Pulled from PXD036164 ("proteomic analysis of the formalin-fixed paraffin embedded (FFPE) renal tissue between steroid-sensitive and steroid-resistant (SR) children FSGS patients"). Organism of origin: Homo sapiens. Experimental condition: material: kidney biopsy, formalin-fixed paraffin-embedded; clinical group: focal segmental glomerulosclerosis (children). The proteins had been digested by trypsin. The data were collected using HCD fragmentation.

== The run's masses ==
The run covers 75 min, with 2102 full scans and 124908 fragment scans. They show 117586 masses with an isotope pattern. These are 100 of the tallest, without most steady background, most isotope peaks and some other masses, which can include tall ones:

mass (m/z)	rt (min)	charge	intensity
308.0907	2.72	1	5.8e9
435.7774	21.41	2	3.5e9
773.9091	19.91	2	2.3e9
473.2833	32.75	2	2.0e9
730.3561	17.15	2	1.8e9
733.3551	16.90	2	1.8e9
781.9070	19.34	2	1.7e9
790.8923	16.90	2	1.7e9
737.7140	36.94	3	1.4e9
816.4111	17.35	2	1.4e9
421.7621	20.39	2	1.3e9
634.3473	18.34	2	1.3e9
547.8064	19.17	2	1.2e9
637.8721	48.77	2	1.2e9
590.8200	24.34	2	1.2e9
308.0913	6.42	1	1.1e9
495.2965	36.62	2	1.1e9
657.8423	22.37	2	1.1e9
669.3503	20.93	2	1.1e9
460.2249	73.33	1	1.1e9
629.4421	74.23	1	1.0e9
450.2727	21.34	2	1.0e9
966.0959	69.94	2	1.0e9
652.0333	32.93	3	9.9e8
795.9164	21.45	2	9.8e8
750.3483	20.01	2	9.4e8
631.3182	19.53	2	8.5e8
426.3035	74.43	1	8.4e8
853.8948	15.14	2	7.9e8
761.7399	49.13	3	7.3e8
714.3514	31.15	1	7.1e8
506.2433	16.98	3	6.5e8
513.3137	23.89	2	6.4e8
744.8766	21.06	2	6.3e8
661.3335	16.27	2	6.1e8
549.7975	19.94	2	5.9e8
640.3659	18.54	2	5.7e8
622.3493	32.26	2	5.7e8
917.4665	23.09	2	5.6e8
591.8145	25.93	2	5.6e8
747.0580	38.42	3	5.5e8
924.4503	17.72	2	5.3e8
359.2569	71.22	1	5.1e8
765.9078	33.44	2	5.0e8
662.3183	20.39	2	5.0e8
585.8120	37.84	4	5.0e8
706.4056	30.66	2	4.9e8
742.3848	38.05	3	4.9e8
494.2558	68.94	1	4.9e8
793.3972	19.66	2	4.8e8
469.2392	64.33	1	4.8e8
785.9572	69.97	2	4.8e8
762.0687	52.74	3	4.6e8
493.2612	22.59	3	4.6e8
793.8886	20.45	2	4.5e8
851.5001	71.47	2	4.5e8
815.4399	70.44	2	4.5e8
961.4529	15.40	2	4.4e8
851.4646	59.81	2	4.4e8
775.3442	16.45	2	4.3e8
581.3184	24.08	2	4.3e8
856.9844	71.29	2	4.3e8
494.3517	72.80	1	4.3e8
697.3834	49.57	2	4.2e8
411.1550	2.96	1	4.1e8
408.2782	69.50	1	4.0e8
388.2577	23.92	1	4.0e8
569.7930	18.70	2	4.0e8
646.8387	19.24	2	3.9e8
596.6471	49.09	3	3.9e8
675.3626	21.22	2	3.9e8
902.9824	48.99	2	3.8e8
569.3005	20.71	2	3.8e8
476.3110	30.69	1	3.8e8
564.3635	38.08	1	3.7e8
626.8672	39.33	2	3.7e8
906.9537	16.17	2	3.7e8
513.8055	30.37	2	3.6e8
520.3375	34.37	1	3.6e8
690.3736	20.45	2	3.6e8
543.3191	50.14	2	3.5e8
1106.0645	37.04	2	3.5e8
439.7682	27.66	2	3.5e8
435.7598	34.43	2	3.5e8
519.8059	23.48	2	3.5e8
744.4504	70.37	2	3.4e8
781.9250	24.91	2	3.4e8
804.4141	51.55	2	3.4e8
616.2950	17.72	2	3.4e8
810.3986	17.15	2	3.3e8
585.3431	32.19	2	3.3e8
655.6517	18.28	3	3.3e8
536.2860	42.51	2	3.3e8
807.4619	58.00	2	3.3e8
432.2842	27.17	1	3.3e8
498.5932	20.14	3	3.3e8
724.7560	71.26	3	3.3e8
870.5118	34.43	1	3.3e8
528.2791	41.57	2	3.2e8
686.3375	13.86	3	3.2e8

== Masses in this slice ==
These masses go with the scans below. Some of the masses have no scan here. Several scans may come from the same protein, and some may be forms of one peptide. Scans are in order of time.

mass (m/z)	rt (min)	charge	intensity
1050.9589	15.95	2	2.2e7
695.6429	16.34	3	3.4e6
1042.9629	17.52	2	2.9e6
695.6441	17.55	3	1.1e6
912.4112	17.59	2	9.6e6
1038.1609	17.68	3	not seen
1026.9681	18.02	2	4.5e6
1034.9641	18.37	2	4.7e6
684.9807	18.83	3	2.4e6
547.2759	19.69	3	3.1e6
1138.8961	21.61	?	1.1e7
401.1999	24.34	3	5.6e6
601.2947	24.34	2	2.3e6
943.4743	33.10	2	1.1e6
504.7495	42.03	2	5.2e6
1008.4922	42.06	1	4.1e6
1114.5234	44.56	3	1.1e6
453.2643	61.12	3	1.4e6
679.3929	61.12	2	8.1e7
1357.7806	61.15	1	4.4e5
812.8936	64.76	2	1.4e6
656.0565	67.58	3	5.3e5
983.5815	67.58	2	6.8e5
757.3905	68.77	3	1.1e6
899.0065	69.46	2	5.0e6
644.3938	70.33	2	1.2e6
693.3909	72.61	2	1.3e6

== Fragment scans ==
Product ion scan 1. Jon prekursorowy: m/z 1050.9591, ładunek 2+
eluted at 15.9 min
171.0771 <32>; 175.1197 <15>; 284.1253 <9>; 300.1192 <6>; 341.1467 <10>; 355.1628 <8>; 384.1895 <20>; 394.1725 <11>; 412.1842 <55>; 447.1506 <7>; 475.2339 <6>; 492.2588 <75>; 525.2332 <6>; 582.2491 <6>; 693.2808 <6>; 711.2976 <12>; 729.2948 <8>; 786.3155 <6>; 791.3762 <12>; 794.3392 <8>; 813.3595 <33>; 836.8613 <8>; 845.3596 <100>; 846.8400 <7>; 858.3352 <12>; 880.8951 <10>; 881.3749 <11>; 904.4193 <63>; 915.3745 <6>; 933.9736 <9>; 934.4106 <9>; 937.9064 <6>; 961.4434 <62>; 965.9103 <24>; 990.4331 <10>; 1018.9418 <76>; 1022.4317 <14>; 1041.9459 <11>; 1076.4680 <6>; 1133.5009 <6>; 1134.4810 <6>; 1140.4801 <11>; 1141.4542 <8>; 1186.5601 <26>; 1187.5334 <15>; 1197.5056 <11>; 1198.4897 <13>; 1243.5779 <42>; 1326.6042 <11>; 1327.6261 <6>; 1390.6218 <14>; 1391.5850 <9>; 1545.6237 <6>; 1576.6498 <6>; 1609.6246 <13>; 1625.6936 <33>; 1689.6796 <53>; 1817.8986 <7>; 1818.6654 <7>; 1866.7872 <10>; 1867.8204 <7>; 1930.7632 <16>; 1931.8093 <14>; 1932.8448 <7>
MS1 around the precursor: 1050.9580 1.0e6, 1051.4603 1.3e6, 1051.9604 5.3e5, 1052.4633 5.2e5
Sequence: GP(ox)P(ox)GAP(ox)GEM(ox)GPQGP(ox)P(ox)GEP(ox)GFR
Certainty: likely, 75%
From: Collagen alpha-2(IV) chain (COL4A2, P08572), if the peptide is right
Assignments: 171.0771 [b(2)], 175.1197 [y(1)], 284.1253 [b(3)], 300.1192 [internal P(ox)GE], 341.1467 [b(4)], 355.1628 [internal P(ox)P(ox)GA], 384.1895 [a(5)], 394.1725 [b(5)-18], 412.1842 [b(5)], 475.2339 [y(4)-17], 492.2588 [y(4)], 525.2332 [b(6)], 582.2491 [b(7)], 693.2808 [b(8)-18], 711.2976 [b(8)], 791.3762 [y(7)], 794.3392 [b(9)-64], 836.8613 [y(16)-17^2+], 845.3596 [y(16)^2+], 858.3352 [b(9)], 880.8951 [y(17)^2+], 904.4193 [y(8)], 961.4434 [y(9)], 965.9103 [y(19)^2+], 1022.4317 [y(20)^2+], 1041.9459 [parent-18^2+], 1076.4680 [b(12)-64], 1140.4801 [b(12)], 1186.5601 [y(11)], 1197.5056 [b(13)], 1243.5779 [y(12)], 1326.6042 [y(13)-64], 1390.6218 [y(13)], 1576.6498 [y(15)], 1609.6246 [b(17)]

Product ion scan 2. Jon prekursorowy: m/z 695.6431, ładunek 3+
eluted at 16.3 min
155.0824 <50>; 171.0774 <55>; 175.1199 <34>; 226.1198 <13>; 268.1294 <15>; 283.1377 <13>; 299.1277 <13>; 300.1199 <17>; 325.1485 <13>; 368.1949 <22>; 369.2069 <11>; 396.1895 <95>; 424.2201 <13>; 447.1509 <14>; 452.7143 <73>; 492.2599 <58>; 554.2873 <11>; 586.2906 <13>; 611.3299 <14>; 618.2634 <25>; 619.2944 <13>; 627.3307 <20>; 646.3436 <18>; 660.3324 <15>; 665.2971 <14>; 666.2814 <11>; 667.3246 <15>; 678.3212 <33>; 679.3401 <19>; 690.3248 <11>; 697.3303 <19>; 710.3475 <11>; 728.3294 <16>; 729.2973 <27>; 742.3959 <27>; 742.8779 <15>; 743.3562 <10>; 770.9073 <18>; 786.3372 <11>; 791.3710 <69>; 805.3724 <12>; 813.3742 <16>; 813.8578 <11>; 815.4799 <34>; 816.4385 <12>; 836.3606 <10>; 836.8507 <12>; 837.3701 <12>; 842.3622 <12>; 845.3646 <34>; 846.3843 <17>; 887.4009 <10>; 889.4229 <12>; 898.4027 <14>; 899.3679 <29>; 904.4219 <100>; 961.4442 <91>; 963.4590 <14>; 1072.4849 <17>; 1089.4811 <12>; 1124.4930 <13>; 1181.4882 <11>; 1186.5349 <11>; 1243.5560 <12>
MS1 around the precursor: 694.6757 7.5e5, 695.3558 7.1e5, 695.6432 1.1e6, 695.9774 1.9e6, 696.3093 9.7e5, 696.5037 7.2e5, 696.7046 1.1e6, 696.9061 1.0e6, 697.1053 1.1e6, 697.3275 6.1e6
Sequence: GPP(ox)GAP(ox)GEM(ox)GPQGP(ox)P(ox)GEP(ox)GFR
Certainty: likely, 65%
From: Collagen alpha-2(IV) chain (COL4A2, P08572), if the peptide is right
Assignments: 155.0824 [b(2)], 171.0774 [internal P(ox)G], 175.1199 [y(1)], 226.1198 [internal PQ], 268.1294 [b(3)], 300.1199 [internal P(ox)GE], 325.1485 [b(4)], 368.1949 [a(5)], 396.1895 [b(5)], 452.7143 [y(8)^2+], 492.2599 [y(4)], 678.3212 [y(6)], 791.3710 [y(7)], 836.3606 [y(16)-18^2+], 836.8507 [y(16)-17^2+], 845.3646 [y(16)^2+], 887.4009 [y(8)-17], 899.3679 [b(10)], 904.4219 [y(8)], 961.4442 [y(9)], 1072.4849 [y(10)-17], 1089.4811 [y(10)], 1181.4882 [b(13)], 1186.5349 [y(11)], 1243.5560 [y(12)]

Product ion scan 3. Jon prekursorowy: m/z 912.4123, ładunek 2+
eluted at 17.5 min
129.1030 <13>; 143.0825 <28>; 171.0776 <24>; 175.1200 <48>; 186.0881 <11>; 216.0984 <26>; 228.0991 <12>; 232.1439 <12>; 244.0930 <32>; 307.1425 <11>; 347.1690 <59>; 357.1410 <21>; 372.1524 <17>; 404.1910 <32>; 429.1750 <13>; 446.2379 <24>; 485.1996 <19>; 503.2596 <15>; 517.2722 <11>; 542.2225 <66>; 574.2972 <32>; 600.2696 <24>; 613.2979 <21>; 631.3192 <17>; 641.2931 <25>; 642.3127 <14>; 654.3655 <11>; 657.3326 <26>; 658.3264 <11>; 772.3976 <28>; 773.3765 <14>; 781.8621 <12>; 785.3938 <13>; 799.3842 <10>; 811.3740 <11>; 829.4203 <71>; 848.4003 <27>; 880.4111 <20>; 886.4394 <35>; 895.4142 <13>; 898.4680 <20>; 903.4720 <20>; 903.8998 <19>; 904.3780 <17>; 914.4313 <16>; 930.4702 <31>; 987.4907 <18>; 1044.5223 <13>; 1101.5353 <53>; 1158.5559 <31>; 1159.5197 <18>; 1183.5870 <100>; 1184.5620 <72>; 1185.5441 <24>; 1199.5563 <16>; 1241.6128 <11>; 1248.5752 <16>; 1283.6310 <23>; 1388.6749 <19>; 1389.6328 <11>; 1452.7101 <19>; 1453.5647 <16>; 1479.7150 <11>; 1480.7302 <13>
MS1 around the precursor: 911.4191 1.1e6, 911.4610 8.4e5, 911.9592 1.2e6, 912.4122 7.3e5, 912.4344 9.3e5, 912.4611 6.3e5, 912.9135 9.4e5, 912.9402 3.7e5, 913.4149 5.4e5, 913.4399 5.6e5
Sequence: no confident match

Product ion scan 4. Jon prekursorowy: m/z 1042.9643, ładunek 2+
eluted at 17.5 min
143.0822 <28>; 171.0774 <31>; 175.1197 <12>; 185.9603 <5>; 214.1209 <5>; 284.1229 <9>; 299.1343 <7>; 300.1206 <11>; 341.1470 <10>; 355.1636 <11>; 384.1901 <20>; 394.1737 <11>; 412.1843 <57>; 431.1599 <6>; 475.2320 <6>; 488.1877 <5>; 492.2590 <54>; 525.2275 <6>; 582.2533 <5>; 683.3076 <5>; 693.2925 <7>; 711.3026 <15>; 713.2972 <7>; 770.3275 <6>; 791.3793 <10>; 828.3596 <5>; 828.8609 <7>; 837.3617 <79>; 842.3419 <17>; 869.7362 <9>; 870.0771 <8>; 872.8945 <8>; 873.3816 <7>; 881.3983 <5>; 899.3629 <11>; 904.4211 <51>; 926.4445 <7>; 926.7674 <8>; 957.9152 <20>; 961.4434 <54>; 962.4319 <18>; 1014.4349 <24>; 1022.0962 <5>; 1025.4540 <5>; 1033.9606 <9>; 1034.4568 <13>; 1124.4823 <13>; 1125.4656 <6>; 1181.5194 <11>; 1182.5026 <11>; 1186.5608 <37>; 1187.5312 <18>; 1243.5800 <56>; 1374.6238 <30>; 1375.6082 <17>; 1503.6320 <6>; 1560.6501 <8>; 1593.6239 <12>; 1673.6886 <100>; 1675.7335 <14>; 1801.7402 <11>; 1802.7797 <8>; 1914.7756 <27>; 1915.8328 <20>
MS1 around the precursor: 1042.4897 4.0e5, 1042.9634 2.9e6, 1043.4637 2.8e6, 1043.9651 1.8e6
Sequence: GP(ox)P(ox)GAP(ox)GEMGPQGP(ox)P(ox)GEP(ox)GFR
Certainty: likely, 75%
From: Collagen alpha-2(IV) chain (COL4A2, P08572), if the peptide is right
Assignments: 143.0822 [a(2)], 171.0774 [b(2)], 175.1197 [y(1)], 284.1229 [b(3)], 299.1343 [internal QGP(ox)], 300.1206 [internal P(ox)GE], 341.1470 [b(4)], 355.1636 [internal P(ox)P(ox)GA], 384.1901 [a(5)], 394.1737 [b(5)-18], 412.1843 [b(5)], 431.1599 [internal P(ox)GEM], 475.2320 [y(4)-17], 492.2590 [y(4)], 525.2275 [b(6)], 582.2533 [b(7)], 683.3076 [a(8)], 693.2925 [b(8)-18], 711.3026 [b(8)], 791.3793 [y(7)], 828.3596 [y(16)-18^2+], 828.8609 [y(16)-17^2+], 837.3617 [y(16)^2+], 842.3419 [b(9)], 872.8945 [y(17)^2+], 899.3629 [b(10)], 904.4211 [y(8)], 957.9152 [y(19)^2+], 961.4434 [y(9)], 1014.4349 [y(20)^2+], 1033.9606 [parent-18^2+], 1034.4568 [parent-17^2+], 1124.4823 [b(12)], 1186.5608 [y(11)], 1243.5800 [y(12)], 1374.6238 [y(13)], 1503.6320 [y(14)], 1560.6501 [y(15)], 1593.6239 [b(17)]

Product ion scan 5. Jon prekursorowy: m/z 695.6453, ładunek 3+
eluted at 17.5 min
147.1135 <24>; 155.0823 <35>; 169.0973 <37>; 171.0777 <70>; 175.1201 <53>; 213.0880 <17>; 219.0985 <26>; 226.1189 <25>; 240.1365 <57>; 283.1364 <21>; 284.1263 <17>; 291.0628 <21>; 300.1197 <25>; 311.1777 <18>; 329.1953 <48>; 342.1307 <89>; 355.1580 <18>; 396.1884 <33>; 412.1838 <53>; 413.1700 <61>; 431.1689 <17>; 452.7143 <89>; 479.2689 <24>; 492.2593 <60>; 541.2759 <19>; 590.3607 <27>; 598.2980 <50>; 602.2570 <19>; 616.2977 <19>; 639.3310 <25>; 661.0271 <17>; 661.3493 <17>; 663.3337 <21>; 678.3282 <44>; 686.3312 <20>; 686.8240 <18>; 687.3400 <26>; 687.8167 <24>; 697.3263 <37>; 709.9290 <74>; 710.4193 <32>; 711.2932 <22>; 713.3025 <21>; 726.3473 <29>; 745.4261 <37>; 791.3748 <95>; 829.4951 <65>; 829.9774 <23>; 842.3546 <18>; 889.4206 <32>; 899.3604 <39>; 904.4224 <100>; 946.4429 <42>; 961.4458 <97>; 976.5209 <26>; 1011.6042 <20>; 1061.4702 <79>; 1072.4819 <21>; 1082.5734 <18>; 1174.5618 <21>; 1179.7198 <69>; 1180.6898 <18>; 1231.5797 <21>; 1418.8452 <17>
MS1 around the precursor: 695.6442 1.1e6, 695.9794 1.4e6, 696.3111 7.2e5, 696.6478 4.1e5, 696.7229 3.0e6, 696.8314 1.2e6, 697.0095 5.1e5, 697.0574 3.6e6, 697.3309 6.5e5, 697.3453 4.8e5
Sequence: GP(ox)P(ox)GAP(ox)GEMGPQGP(ox)P(ox)GEP(ox)GFR
Certainty: likely, 70%
From: Collagen alpha-2(IV) chain (COL4A2, P08572), if the peptide is right
Assignments: 171.0777 [b(2)], 175.1201 [y(1)], 284.1263 [b(3)], 300.1197 [internal P(ox)GE], 396.1884 [y(7)^2+], 412.1838 [b(5)], 413.1700 [internal P(ox)P(ox)GE], 452.7143 [y(8)^2+], 492.2593 [y(4)], 678.3282 [y(6)], 687.8167 [y(13)^2+], 711.2932 [b(8)], 791.3748 [y(7)], 899.3604 [b(10)], 904.4224 [y(8)], 961.4458 [y(9)], 1072.4819 [y(10)-17]

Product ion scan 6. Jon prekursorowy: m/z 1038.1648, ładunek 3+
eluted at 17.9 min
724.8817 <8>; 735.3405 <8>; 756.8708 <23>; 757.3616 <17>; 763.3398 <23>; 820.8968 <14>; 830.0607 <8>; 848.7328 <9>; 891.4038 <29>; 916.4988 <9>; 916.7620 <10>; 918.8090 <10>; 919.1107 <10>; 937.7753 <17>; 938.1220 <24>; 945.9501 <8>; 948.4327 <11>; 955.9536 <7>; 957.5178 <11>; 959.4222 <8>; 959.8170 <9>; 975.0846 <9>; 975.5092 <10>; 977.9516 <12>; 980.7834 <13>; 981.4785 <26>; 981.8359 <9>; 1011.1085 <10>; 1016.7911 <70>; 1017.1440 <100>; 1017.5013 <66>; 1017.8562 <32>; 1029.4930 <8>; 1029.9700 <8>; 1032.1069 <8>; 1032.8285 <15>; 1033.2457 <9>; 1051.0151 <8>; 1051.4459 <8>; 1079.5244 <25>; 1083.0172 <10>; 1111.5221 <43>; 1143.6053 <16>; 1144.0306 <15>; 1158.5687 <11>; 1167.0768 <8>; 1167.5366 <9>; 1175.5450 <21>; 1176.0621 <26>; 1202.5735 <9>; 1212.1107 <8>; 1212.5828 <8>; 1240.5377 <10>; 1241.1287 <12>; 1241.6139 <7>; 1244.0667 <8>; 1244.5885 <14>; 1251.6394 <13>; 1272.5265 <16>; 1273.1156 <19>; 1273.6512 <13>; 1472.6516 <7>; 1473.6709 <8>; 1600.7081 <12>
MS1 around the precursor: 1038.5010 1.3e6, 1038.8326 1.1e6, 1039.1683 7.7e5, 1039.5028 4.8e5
Sequence: GDEGPIGHQGPIGQEGAP(ox)GRP(ox)GSP(ox)GLP(ox)GMP(ox)GR
Certainty: unlikely, 15%
Close rivals: GDEGPIGHQGPIGQEGAPGRP(ox)GSP(ox)GLP(ox)GM(ox)P(ox)GR, unlikely, 10%
The doubt is over which residue is modified.
From: Collagen alpha-2(IV) chain (COL4A2, P08572), if the peptide is right
Assignments, taking the likeliest candidate: 735.3405 [a(8)], 756.8708 [y(15)^2+], 763.3398 [b(8)], 820.8968 [y(17)^2+], 891.4038 [b(9)], 948.4327 [b(10)], 977.9516 [y(20)^2+], 1083.0172 [y(22)^2+], 1111.5221 [y(23)^2+], 1158.5687 [b(12)], 1175.5450 [y(24)^2+], 1472.6516 [b(15)], 1600.7081 [b(17)]

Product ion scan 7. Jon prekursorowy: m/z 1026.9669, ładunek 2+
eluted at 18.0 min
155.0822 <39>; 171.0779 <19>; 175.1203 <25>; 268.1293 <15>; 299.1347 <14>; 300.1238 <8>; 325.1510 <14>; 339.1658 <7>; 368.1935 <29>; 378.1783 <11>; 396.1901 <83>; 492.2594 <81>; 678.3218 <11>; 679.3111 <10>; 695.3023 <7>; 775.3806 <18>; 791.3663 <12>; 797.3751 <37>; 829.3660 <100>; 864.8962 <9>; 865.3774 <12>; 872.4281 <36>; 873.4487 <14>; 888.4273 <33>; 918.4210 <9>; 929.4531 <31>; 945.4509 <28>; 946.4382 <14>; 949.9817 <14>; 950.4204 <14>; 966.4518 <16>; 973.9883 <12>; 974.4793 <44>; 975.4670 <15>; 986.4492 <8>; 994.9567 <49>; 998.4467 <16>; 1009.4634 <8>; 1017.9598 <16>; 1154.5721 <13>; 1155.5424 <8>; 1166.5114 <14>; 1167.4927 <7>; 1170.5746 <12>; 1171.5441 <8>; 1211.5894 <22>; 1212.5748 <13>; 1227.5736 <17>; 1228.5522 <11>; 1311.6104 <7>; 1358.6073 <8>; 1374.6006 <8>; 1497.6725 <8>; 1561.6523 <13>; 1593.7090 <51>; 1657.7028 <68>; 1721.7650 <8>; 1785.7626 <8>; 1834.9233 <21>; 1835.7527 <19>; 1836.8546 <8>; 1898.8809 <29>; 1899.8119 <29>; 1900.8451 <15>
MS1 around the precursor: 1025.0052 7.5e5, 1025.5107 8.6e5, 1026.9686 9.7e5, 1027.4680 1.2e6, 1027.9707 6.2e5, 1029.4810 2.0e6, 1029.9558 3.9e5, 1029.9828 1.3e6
Sequence: GPP(ox)GAP(ox)GEM(ox)GPQGPPGEP(ox)GFR
Certainty: possible, 60%
From: Collagen alpha-2(IV) chain (COL4A2, P08572), if the peptide is right
Assignments: 155.0822 [b(2)], 171.0779 [internal P(ox)G], 175.1203 [y(1)], 268.1293 [b(3)], 299.1347 [internal GAP(ox)G], 325.1510 [b(4)], 339.1658 [internal PP(ox)GA], 368.1935 [a(5)], 378.1783 [b(5)-18], 396.1901 [b(5)], 492.2594 [y(4)], 678.3218 [y(6)], 695.3023 [b(8)], 775.3806 [y(7)], 797.3751 [y(16)-64^2+], 829.3660 [y(16)^2+], 864.8962 [y(17)^2+], 872.4281 [y(8)], 929.4531 [y(9)], 966.4518 [y(20)-64^2+], 994.9567 [parent-64^2+], 998.4467 [y(20)^2+], 1017.9598 [parent-18^2+], 1154.5721 [y(11)], 1211.5894 [y(12)], 1358.6073 [y(13)], 1497.6725 [b(17)-64], 1561.6523 [b(17)], 1657.7028 [y(16)], 1785.7626 [y(18)]

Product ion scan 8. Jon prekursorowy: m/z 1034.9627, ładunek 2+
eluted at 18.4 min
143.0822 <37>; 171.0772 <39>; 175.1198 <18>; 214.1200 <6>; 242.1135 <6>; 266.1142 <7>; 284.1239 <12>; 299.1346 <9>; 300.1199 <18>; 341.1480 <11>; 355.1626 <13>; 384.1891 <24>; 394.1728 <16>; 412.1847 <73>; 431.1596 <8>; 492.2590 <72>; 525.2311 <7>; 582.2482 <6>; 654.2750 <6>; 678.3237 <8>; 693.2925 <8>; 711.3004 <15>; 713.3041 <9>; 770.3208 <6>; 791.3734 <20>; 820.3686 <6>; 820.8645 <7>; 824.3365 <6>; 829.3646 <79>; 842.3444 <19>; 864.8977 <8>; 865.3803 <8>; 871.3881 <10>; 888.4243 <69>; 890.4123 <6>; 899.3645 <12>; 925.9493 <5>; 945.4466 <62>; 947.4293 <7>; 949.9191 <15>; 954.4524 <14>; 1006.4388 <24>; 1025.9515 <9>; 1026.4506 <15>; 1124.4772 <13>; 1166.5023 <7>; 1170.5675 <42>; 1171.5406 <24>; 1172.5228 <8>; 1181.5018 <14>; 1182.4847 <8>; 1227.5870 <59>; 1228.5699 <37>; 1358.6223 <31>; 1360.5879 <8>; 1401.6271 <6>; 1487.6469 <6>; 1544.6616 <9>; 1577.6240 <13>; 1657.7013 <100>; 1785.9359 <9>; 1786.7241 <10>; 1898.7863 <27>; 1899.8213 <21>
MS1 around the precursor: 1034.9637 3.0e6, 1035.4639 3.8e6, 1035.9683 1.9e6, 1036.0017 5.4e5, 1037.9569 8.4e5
Sequence: GP(ox)P(ox)GAP(ox)GEMGPQGPP(ox)GEP(ox)GFR
Certainty: likely, 75%
From: Collagen alpha-2(IV) chain (COL4A2, P08572), if the peptide is right
Assignments: 143.0822 [a(2)], 171.0772 [b(2)], 175.1198 [y(1)], 242.1135 [internal P(ox)GA], 266.1142 [b(3)-18], 284.1239 [b(3)], 299.1346 [internal GAP(ox)G], 300.1199 [internal P(ox)GE], 341.1480 [b(4)], 355.1626 [internal P(ox)P(ox)GA], 384.1891 [a(5)], 394.1728 [b(5)-18], 412.1847 [b(5)], 431.1596 [internal P(ox)GEM], 492.2590 [y(4)], 525.2311 [b(6)], 582.2482 [b(7)], 678.3237 [y(6)], 693.2925 [b(8)-18], 711.3004 [b(8)], 791.3734 [y(7)], 820.3686 [y(16)-18^2+], 820.8645 [y(16)-17^2+], 824.3365 [b(9)-18], 829.3646 [y(16)^2+], 842.3444 [b(9)], 864.8977 [y(17)^2+], 871.3881 [y(8)-17], 888.4243 [y(8)], 899.3645 [b(10)], 945.4466 [y(9)], 949.9191 [y(19)^2+], 1006.4388 [y(20)^2+], 1025.9515 [parent-18^2+], 1026.4506 [parent-17^2+], 1124.4772 [b(12)], 1170.5675 [y(11)], 1181.5018 [b(13)], 1227.5870 [y(12)], 1358.6223 [y(13)], 1487.6469 [y(14)], 1544.6616 [y(15)], 1577.6240 [b(17)], 1657.7013 [y(16)]

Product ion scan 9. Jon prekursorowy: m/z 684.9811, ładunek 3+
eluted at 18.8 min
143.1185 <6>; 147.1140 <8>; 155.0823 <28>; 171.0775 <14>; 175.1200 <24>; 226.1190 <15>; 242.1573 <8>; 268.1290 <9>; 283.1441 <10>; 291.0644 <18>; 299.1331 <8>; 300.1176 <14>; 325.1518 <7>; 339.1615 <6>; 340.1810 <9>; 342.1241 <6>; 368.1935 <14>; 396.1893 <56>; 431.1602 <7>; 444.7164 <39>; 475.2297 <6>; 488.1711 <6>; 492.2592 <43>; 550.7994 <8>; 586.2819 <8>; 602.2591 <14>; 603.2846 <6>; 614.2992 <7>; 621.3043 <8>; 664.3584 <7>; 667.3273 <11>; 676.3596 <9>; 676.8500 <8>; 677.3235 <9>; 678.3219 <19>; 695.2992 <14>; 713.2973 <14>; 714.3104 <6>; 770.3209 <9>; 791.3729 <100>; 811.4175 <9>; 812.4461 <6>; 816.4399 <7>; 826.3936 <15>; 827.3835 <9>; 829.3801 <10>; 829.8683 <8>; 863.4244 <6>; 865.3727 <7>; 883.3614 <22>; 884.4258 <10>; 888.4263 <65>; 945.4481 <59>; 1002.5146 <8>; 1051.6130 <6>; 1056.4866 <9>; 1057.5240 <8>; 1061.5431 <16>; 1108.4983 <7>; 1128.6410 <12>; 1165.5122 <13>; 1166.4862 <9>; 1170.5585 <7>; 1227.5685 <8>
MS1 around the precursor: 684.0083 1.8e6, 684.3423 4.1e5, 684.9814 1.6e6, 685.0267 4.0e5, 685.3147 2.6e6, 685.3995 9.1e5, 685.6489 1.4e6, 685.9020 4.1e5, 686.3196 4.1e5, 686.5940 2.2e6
Sequence: GPP(ox)GAP(ox)GEMGPQGPP(ox)GEP(ox)GFR
Certainty: likely, 65%
From: Collagen alpha-2(IV) chain (COL4A2, P08572), if the peptide is right
Assignments: 155.0823 [b(2)], 171.0775 [internal P(ox)G], 175.1200 [y(1)], 226.1190 [internal PQ], 268.1290 [b(3)], 283.1441 [internal GPQ], 325.1518 [b(4)], 368.1935 [a(5)], 396.1893 [b(5)], 431.1602 [internal P(ox)GEM], 444.7164 [y(8)^2+], 475.2297 [y(4)-17], 492.2592 [y(4)], 603.2846 [y(5)-18], 614.2992 [y(12)^2+], 621.3043 [y(5)], 678.3219 [y(6)], 695.2992 [b(8)], 791.3729 [y(7)], 829.3801 [y(16)^2+], 883.3614 [b(10)], 888.4263 [y(8)], 945.4481 [y(9)], 1056.4866 [y(10)-17], 1165.5122 [b(13)], 1170.5585 [y(11)], 1227.5685 [y(12)]

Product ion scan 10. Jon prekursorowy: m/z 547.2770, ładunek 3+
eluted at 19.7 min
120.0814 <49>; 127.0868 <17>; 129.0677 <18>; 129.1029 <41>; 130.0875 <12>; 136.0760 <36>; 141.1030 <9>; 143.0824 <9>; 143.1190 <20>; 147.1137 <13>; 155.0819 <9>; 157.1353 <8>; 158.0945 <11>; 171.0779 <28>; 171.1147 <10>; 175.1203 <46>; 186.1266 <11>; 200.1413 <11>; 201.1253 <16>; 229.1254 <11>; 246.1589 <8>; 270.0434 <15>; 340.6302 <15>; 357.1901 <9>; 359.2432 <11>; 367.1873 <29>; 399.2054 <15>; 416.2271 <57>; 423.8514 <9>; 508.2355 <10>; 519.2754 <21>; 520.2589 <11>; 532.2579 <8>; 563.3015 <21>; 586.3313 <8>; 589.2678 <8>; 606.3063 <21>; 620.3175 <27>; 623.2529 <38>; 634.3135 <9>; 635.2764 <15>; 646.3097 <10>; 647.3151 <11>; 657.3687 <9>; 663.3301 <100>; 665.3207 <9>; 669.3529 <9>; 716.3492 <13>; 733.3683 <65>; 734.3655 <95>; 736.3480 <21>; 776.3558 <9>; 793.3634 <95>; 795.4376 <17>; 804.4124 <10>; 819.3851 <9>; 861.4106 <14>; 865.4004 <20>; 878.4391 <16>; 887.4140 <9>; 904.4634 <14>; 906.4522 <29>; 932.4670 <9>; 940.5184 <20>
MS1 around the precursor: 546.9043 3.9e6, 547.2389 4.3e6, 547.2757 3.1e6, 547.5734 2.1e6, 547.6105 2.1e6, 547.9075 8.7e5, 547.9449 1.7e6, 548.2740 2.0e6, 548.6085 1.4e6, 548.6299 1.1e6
Sequence: (cam)-AHNQDLGLAGSC(cam)LAR
Certainty: possible, 55%
Close rivals: AH(cam)NQDLGLAGSC(cam)LAR, unlikely, 30%
The doubt is over which residue is modified.
From: Collagen alpha-2(IV) chain (COL4A2, P08572)
Assignments, taking the likeliest candidate: 129.0677 [b(1)], 143.1190 [internal LG-28], 158.0945 [y(1)-17], 171.1147 [internal LG], 175.1203 [y(1)], 246.1589 [y(2)], 359.2432 [y(3)], 508.2355 [b(4)], 519.2754 [y(4)], 606.3063 [y(5)], 623.2529 [b(5)], 646.3097 [y(6)-17], 663.3301 [y(6)], 716.3492 [y(7)-18], 734.3655 [y(7)], 736.3480 [b(6)], 793.3634 [b(7)], 904.4634 [y(9)], 906.4522 [b(8)]

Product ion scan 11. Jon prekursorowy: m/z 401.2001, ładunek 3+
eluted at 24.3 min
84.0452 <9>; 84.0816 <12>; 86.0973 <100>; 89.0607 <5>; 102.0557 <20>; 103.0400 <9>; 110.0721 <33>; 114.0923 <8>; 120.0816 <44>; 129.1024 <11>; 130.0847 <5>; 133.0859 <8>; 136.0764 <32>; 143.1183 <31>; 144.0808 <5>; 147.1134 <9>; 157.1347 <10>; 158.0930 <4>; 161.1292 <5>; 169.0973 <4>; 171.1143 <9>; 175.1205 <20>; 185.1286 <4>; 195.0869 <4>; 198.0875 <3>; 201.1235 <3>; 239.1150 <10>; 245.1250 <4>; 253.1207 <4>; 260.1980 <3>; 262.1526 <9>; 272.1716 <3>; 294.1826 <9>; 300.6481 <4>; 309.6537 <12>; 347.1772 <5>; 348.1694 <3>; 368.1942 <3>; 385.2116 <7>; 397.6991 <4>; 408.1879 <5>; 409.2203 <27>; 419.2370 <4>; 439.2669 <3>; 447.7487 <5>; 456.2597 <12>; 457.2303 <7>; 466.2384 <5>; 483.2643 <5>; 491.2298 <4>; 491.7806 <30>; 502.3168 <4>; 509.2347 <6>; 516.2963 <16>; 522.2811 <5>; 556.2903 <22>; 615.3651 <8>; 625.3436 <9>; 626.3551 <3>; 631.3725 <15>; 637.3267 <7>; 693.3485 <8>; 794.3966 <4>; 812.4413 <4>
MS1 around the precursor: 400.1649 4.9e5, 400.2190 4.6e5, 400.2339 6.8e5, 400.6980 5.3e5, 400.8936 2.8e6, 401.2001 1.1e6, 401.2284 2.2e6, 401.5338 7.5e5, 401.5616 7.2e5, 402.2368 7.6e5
Sequence: (fo)-LEHTHFFSR
Certainty: probable, 85%
From: Ester hydrolase C11orf54 (C11orf54, Q9H0W9)
Assignments: 84.0452 [imm E-18], 86.0973 [imm L/I], 102.0557 [imm E], 110.0721 [imm H], 114.0923 [a(1)], 120.0816 [imm F], 158.0930 [y(1)-17], 175.1205 [y(1)], 239.1150 [internal HT], 245.1250 [y(2)-17], 253.1207 [b(2)-18], 262.1526 [y(2)], 347.1772 [y(5)^2+], 397.6991 [y(6)^2+], 408.1879 [b(3)], 409.2203 [y(3)], 457.2303 [y(7)-18^2+], 466.2384 [y(7)^2+], 491.2298 [b(4)-18], 509.2347 [b(4)], 556.2903 [y(4)], 693.3485 [y(5)], 794.3966 [y(6)]

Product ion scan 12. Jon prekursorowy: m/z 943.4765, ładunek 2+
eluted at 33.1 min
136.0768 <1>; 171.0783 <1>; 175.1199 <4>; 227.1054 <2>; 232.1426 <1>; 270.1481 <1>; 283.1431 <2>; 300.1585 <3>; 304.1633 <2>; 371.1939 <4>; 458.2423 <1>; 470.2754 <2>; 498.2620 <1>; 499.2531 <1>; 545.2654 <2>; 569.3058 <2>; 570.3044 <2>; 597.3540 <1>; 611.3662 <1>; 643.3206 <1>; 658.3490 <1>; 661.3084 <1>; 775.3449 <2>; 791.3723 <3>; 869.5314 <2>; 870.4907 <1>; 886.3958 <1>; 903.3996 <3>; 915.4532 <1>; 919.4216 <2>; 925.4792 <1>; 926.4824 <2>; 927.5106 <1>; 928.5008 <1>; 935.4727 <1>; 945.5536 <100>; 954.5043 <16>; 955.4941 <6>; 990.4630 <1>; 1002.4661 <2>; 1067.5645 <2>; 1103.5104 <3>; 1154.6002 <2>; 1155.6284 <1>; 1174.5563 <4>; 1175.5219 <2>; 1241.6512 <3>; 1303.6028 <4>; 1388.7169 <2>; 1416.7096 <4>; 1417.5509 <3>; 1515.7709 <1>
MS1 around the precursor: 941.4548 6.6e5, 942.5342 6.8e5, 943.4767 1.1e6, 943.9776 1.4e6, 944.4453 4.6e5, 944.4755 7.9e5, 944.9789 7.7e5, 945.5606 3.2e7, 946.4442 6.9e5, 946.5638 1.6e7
Sequence: GEIAVLEATVQNNQDER
Certainty: probable, 90%
From: Early endosome antigen 1 (EEA1, Q15075)
Assignments: 175.1199 [y(1)], 300.1585 [b(3)], 304.1633 [y(2)], 371.1939 [b(4)], 775.3449 [y(6)], 903.3996 [y(7)], 1002.4661 [y(8)], 1103.5104 [y(9)], 1174.5563 [y(10)], 1303.6028 [y(11)], 1515.7709 [y(13)]

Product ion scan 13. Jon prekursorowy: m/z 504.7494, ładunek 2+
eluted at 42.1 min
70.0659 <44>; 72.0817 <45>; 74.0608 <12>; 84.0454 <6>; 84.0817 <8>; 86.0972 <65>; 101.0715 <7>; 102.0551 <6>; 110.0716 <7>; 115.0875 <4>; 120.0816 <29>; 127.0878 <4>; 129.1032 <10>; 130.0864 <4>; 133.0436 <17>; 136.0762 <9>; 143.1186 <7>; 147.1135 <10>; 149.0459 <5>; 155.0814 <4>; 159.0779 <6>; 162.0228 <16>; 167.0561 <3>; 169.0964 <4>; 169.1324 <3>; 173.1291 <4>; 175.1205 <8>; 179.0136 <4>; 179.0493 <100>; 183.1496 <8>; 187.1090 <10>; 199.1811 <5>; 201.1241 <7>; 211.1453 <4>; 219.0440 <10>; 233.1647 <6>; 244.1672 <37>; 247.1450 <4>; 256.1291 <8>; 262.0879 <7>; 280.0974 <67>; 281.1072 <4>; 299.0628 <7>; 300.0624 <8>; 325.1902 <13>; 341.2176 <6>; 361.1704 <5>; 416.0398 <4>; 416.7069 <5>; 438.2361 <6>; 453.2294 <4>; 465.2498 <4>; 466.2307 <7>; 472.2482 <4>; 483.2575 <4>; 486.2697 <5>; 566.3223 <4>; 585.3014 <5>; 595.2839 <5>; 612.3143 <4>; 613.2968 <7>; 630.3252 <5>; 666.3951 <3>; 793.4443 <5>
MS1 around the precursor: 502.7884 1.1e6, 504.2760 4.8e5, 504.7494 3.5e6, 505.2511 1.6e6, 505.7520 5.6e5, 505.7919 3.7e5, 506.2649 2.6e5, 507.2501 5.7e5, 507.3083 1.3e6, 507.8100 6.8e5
Sequence: TGPLNFVTC(cam)
Certainty: confident, 99%
From: Ester hydrolase C11orf54 (C11orf54, Q9H0W9)
Assignments: 70.0659 [imm P], 72.0817 [imm V], 74.0608 [a(1)], 86.0972 [imm L/I], 120.0816 [imm F], 127.0878 [internal GP-28], 133.0436 [imm C(cam)], 155.0814 [internal GP], 159.0779 [b(2)], 173.1291 [internal VT-28], 179.0493 [y(1)], 183.1496 [internal PL-28], 201.1241 [internal VT], 211.1453 [internal PL], 247.1450 [internal FV], 256.1291 [b(3)], 262.0879 [y(2)-18], 280.0974 [y(2)], 325.1902 [internal PLN], 465.2498 [b(5)-18], 466.2307 [b(5)-17], 483.2575 [b(5)], 612.3143 [b(6)-18], 613.2968 [b(6)-17], 630.3252 [b(6)]

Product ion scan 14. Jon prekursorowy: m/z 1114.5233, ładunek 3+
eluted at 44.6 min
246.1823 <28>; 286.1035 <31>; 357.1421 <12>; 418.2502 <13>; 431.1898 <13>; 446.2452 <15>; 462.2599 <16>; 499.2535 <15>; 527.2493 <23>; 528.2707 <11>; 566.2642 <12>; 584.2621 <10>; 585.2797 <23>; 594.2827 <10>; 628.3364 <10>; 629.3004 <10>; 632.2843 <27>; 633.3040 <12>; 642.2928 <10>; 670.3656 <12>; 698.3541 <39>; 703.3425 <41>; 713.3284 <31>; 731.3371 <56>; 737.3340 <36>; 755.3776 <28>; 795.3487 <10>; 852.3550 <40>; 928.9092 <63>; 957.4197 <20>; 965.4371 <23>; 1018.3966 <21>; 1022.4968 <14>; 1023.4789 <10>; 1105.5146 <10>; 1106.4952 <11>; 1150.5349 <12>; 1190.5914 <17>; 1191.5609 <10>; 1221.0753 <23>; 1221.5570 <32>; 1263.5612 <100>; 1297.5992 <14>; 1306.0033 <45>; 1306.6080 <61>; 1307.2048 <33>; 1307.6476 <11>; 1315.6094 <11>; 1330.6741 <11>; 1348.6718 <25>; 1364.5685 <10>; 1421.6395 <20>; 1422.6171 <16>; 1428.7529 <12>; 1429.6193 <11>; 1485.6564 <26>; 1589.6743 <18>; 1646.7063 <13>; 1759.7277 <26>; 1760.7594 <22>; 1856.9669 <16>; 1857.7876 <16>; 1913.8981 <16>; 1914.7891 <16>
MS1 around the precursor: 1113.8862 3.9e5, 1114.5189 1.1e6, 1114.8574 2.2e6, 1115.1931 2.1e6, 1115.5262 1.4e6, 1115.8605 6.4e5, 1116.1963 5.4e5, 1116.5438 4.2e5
Sequence: GFP(ox)GDAGLP(ox)GPP(ox)GFLGPP(ox)GPAGTP(ox)GQIDC(cam)DTDVK
Certainty: unlikely, 30%
From: Collagen alpha-2(IV) chain (COL4A2, P08572), if the peptide is right
Assignments: 246.1823 [y(2)], 286.1035 [internal P(ox)GD], 357.1421 [internal P(ox)GDA], 462.2599 [y(4)], 527.2493 [internal P(ox)GQID], 632.2843 [y(11)^2+], 703.3425 [a(8)], 713.3284 [b(8)-18], 731.3371 [b(8)], 795.3487 [y(15)^2+], 852.3550 [y(7)], 928.9092 [y(18)^2+], 957.4197 [y(19)^2+], 965.4371 [y(8)], 1150.5349 [b(13)-18], 1221.0753 [y(24)^2+], 1263.5612 [y(11)], 1297.5992 [b(14)-18], 1315.6094 [b(14)], 1421.6395 [y(13)], 1646.7063 [y(16)], 1913.8981 [y(19)]

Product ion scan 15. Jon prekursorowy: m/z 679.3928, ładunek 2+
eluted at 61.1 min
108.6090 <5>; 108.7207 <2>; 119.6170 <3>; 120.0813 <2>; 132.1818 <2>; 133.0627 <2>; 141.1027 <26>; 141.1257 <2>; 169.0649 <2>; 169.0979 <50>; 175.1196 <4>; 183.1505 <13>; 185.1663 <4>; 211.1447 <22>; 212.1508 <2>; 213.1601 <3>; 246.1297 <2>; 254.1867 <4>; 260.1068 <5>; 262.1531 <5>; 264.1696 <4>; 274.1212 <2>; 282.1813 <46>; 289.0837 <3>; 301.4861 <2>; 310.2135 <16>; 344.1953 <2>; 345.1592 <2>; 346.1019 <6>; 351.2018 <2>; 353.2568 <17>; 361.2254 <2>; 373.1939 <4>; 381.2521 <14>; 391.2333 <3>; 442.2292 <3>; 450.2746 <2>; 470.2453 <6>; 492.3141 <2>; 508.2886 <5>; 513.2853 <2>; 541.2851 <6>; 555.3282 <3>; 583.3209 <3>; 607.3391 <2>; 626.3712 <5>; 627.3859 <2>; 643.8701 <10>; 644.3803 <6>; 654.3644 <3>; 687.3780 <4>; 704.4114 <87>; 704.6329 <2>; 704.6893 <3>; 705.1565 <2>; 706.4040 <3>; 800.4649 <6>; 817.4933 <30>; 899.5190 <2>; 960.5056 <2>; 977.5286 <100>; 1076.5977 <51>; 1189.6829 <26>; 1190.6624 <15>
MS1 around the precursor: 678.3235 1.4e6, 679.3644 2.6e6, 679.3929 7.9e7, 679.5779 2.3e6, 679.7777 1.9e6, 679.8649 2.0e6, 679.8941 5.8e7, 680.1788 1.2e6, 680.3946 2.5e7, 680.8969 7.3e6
Sequence: APLVC(cam)LPVFVSR
Certainty: confident, 99%
From: Ester hydrolase C11orf54 (C11orf54, Q9H0W9)
Assignments: 120.0813 [imm F], 141.1027 [a(2)], 169.0979 [b(2)], 175.1196 [y(1)], 183.1505 [internal PL-28], 185.1663 [internal LV-28], 211.1447 [internal PL], 213.1601 [internal LV], 246.1297 [internal C(cam)L-28], 254.1867 [a(3)], 260.1068 [internal VC(cam)], 262.1531 [y(2)], 264.1696 [b(3)-18], 274.1212 [internal C(cam)L], 282.1813 [b(3)], 310.2135 [internal PLV], 344.1953 [y(3)-17], 353.2568 [a(4)], 361.2254 [y(3)], 373.1939 [internal LVC(cam)], 381.2521 [b(4)], 470.2453 [internal PLVC(cam)], 508.2886 [y(4)], 513.2853 [a(5)], 541.2851 [b(5)], 626.3712 [a(6)], 643.8701 [y(11)^2+], 654.3644 [b(6)], 687.3780 [y(6)-17], 704.4114 [y(6)], 800.4649 [y(7)-17], 817.4933 [y(7)], 960.5056 [y(8)-17], 977.5286 [y(8)], 1076.5977 [y(9)], 1189.6829 [y(10)]

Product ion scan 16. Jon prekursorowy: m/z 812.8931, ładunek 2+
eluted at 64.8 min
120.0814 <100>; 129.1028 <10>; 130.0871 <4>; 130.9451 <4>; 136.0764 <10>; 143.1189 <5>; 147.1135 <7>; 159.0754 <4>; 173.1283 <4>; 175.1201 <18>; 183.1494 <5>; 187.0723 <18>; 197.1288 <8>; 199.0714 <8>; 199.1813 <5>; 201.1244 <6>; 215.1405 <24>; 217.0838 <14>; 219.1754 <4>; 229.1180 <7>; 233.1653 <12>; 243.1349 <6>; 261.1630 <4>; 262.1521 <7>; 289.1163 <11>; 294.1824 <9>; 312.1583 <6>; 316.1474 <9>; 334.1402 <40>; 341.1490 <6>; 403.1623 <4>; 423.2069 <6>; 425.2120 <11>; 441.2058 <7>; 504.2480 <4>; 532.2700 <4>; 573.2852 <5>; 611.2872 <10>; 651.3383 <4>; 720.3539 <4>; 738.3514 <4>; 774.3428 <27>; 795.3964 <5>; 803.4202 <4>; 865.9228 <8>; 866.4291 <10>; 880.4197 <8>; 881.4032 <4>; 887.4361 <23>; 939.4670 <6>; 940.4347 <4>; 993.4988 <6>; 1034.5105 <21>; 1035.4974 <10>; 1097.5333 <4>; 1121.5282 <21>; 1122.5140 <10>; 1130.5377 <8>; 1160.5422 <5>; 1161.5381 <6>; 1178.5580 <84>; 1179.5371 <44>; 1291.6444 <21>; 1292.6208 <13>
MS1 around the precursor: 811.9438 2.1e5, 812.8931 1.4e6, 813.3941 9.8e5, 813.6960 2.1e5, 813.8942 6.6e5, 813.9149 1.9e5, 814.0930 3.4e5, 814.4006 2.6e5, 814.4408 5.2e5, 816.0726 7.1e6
Sequence: DAFLGSFLYE(cam)YSR
Certainty: probable, 90%
From: Albumin (ALB, P02769, Bos taurus), a common contaminant
Assignments: 120.0814 [imm F], 136.0764 [imm Y], 159.0754 [a(2)], 175.1201 [y(1)], 187.0723 [b(2)], 233.1653 [internal FL-28], 261.1630 [internal FL], 262.1521 [y(2)], 334.1402 [b(3)], 425.2120 [y(3)], 504.2480 [b(5)], 611.2872 [y(4)], 738.3514 [b(7)], 774.3428 [y(5)], 887.4361 [y(6)], 1034.5105 [y(7)], 1121.5282 [y(8)], 1160.5422 [y(9)-18], 1161.5381 [y(9)-17], 1178.5580 [y(9)], 1291.6444 [y(10)]

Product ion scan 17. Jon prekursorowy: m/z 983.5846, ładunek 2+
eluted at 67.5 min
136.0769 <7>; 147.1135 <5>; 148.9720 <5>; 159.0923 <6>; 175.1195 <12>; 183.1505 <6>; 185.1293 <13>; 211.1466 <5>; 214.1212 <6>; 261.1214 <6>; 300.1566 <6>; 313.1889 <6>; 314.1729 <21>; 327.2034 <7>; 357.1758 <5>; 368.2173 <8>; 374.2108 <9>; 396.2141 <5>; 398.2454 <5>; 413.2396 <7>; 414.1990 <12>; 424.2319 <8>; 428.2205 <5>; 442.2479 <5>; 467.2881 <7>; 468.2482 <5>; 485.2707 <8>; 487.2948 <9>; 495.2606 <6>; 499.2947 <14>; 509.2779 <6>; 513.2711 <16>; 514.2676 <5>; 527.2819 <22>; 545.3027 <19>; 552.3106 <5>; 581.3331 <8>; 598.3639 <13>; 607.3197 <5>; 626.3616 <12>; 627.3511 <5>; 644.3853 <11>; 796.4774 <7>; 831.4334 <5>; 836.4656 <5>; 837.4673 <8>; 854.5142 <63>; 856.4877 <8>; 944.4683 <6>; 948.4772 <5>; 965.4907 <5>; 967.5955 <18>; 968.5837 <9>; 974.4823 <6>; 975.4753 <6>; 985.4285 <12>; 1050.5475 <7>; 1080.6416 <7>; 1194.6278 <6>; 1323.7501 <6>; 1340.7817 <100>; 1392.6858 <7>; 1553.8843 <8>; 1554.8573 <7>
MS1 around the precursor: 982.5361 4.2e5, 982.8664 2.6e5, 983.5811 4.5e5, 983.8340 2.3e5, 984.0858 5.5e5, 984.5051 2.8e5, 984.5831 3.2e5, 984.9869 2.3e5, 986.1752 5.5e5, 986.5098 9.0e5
Sequence: IAEVGGVPYLLPLVNQK(fo)K
Certainty: probable, 85%
From: Ester hydrolase C11orf54 (C11orf54, Q9H0W9)
Assignments: 136.0769 [imm Y], 147.1135 [y(1)], 183.1505 [internal LP-28], 185.1293 [b(2)], 211.1466 [internal LP], 214.1212 [internal VN], 300.1566 [internal AEV], 313.1889 [internal VGGV], 314.1729 [b(3)], 327.2034 [internal LVN], 357.1758 [internal AEVG], 374.2108 [internal PYL], 413.2396 [b(4)], 487.2948 [internal PYLL], 509.2779 [b(6)-18], 527.2819 [b(6)], 545.3027 [y(4)], 626.3616 [b(7)], 627.3511 [y(5)-17], 644.3853 [y(5)], 837.4673 [y(7)-17], 854.5142 [y(7)], 967.5955 [y(8)], 1323.7501 [y(11)-17], 1340.7817 [y(11)], 1553.8843 [y(14)]

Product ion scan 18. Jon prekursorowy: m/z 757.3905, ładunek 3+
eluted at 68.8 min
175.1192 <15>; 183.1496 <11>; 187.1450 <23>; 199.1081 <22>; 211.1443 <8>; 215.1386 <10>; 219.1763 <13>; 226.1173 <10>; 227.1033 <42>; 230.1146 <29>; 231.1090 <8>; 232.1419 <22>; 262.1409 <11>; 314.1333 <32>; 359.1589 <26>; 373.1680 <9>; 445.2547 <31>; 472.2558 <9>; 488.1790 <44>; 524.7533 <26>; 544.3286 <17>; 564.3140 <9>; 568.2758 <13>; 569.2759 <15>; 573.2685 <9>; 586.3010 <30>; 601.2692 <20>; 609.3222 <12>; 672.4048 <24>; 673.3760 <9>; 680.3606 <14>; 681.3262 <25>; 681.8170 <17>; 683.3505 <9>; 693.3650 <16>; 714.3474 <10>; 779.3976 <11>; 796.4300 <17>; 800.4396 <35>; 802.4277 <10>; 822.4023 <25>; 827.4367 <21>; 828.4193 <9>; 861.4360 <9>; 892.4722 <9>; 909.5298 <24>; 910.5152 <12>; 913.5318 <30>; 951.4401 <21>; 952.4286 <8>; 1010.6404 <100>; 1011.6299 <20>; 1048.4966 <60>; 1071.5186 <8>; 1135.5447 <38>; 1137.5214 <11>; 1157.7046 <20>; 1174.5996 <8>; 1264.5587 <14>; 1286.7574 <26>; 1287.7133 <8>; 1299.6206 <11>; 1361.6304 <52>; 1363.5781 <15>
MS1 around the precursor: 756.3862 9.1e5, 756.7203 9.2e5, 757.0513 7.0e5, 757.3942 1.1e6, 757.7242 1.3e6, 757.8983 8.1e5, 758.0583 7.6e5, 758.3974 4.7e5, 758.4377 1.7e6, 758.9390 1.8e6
Sequence: GPAFVNPLIPESPEEEELFR
Certainty: confident, 99%
From: Acyl-coenzyme A thioesterase 9, mitochondrial (ACOT9, Q9Y305)
Assignments: 175.1192 [y(1)], 226.1173 [b(3)], 314.1333 [internal PES], 472.2558 [b(5)], 524.7533 [y(8)^2+], 564.3140 [y(4)], 568.2758 [y(9)^2+], 569.2759 [b(6)-17], 586.3010 [b(6)], 681.3262 [y(11)^2+], 683.3505 [b(7)], 693.3650 [y(5)], 779.3976 [b(8)-17], 796.4300 [b(8)], 822.4023 [y(6)], 909.5298 [b(9)], 951.4401 [y(7)], 1048.4966 [y(8)], 1135.5447 [y(9)], 1264.5587 [y(10)], 1361.6304 [y(11)]

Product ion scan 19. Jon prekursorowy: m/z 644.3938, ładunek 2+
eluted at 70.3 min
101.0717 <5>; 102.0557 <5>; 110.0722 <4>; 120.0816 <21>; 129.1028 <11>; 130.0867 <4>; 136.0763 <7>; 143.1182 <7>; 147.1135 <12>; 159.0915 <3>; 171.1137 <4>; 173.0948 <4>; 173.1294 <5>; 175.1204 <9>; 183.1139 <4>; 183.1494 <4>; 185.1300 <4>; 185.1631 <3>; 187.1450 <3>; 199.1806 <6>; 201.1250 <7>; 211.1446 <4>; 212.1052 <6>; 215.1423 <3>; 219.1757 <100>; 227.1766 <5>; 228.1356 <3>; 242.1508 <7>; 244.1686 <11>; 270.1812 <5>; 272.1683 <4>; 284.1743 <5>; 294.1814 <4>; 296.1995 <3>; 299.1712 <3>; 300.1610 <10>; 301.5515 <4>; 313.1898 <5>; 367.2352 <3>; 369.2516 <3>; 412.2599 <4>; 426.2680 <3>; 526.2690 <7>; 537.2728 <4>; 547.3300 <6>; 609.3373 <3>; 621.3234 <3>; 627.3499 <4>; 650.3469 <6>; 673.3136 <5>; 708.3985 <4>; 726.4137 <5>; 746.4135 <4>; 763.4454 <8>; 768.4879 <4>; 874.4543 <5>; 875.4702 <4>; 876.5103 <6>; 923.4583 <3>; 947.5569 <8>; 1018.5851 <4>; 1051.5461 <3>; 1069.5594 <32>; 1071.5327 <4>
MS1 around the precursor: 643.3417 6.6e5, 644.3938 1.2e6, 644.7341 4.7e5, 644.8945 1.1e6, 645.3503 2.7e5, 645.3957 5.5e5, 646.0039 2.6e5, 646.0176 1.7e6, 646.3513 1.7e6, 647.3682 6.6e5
Sequence: VGLAALIIQDFK
Certainty: confident, 99%
From: Probable arginine--tRNA ligase, mitochondrial (RARS2, Q5T160)
Assignments: 101.0717 [imm Q], 120.0816 [imm F], 129.1028 [a(2)], 130.0867 [y(1)-17], 147.1135 [y(1)], 242.1508 [internal GLA], 270.1812 [b(3)], 294.1814 [y(2)], 313.1898 [internal GLAA], 369.2516 [internal LAAL], 412.2599 [b(5)], 537.2728 [y(4)], 650.3469 [y(5)], 746.4135 [y(6)-17], 763.4454 [y(6)], 876.5103 [y(7)], 947.5569 [y(8)], 1018.5851 [y(9)]

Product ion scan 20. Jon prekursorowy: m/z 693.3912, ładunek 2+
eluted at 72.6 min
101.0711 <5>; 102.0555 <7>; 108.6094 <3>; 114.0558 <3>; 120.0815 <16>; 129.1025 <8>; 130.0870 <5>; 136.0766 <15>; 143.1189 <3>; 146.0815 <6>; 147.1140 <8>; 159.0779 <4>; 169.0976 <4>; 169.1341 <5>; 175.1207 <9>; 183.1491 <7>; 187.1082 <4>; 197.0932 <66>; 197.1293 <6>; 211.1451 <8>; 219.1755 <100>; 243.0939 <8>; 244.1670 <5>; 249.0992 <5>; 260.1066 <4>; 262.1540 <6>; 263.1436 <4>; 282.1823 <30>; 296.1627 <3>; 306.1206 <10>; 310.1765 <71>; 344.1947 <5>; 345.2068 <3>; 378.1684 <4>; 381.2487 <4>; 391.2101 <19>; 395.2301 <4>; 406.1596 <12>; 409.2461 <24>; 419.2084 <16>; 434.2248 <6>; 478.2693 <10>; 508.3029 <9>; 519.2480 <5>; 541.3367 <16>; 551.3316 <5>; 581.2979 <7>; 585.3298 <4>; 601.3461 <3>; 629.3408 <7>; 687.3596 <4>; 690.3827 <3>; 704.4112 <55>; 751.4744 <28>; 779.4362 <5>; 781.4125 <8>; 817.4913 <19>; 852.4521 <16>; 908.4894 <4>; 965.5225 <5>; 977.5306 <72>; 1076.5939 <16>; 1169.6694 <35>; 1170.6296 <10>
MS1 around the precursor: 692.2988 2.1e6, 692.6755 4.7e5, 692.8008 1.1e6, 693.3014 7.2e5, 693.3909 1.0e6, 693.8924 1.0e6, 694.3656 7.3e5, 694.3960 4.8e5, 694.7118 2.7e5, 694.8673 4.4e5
Relative to scan 15, this peptide measures about 28.00 Da heavier. The peaks in common include scan 15's y(1), y(2), y(6), y(7), y(8) and y(9). Moved by the same mass: that scan's b(2) to 197.0932, b(3) to 310.1765, b(4) to 409.2461.
Sequence: (fo)-APLVC(cam)LPVFVSR
Certainty: probable, 90%
From: Ester hydrolase C11orf54 (C11orf54, Q9H0W9)
Assignments: 120.0815 [imm F], 169.0976 [a(2)], 169.1341 [internal PV-28], 175.1207 [y(1)], 183.1491 [internal PL-28], 187.1082 [internal VS], 197.0932 [b(2)], 197.1293 [internal PV], 211.1451 [internal PL], 260.1066 [internal VC(cam)], 262.1540 [y(2)], 282.1823 [a(3)], 310.1765 [b(3)], 344.1947 [y(3)-17], 381.2487 [a(4)], 409.2461 [b(4)], 704.4112 [y(6)], 817.4913 [y(7)], 977.5306 [y(8)], 1076.5939 [y(9)]

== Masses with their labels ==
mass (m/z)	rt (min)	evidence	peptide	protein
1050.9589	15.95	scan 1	GP(ox)P(ox)GAP(ox)GEM(ox)GPQGP(ox)P(ox)GEP(ox)GFR (uncertain)	COL4A2, if the peptide is right
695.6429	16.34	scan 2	GPP(ox)GAP(ox)GEM(ox)GPQGP(ox)P(ox)GEP(ox)GFR (uncertain)	COL4A2, if the peptide is right
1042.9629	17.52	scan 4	GP(ox)P(ox)GAP(ox)GEMGPQGP(ox)P(ox)GEP(ox)GFR (uncertain)	COL4A2, if the peptide is right
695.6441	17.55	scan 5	GP(ox)P(ox)GAP(ox)GEMGPQGP(ox)P(ox)GEP(ox)GFR (uncertain)	COL4A2, if the peptide is right
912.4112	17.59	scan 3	unassigned	-
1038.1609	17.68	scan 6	GDEGPIGHQGPIGQEGAP(ox)GRP(ox)GSP(ox)GLP(ox)GMP(ox)GR (only a guess)	COL4A2, if the peptide is right
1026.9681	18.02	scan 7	GPP(ox)GAP(ox)GEM(ox)GPQGPPGEP(ox)GFR (uncertain)	COL4A2, if the peptide is right
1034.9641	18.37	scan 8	GP(ox)P(ox)GAP(ox)GEMGPQGPP(ox)GEP(ox)GFR (uncertain)	COL4A2, if the peptide is right
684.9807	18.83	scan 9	GPP(ox)GAP(ox)GEMGPQGPP(ox)GEP(ox)GFR (uncertain)	COL4A2, if the peptide is right
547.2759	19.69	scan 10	(cam)-AHNQDLGLAGSC(cam)LAR (site uncertain)	COL4A2
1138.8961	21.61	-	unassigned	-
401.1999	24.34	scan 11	(fo)-LEHTHFFSR	C11orf54
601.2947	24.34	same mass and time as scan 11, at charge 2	(fo)-LEHTHFFSR	C11orf54
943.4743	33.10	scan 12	GEIAVLEATVQNNQDER	EEA1
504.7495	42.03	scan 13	TGPLNFVTC(cam)	C11orf54
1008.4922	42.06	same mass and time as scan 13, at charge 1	TGPLNFVTC(cam)	C11orf54
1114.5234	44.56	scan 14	GFP(ox)GDAGLP(ox)GPP(ox)GFLGPP(ox)GPAGTP(ox)GQIDC(cam)DTDVK (only a guess)	COL4A2, if the peptide is right
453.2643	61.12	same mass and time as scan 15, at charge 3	APLVC(cam)LPVFVSR	C11orf54
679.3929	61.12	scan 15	APLVC(cam)LPVFVSR	C11orf54
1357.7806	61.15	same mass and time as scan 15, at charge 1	APLVC(cam)LPVFVSR	C11orf54
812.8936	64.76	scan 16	DAFLGSFLYE(cam)YSR	ALB of Bos taurus, a contaminant
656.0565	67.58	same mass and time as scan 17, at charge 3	IAEVGGVPYLLPLVNQK(fo)K	C11orf54
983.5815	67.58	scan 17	IAEVGGVPYLLPLVNQK(fo)K	C11orf54
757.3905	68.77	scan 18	GPAFVNPLIPESPEEEELFR	ACOT9
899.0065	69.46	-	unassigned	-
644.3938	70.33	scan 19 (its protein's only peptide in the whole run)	VGLAALIIQDFK	RARS2 (rests on one peptide)
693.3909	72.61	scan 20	(fo)-APLVC(cam)LPVFVSR	C11orf54

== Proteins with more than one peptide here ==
- Scans 11, 13, 15, 17 and 20: 4 peptides of Ester hydrolase C11orf54 (C11orf54, Q9H0W9). These scans cover residues 59-76, 179-187, 245-256 and 264-272 of its 315 residues.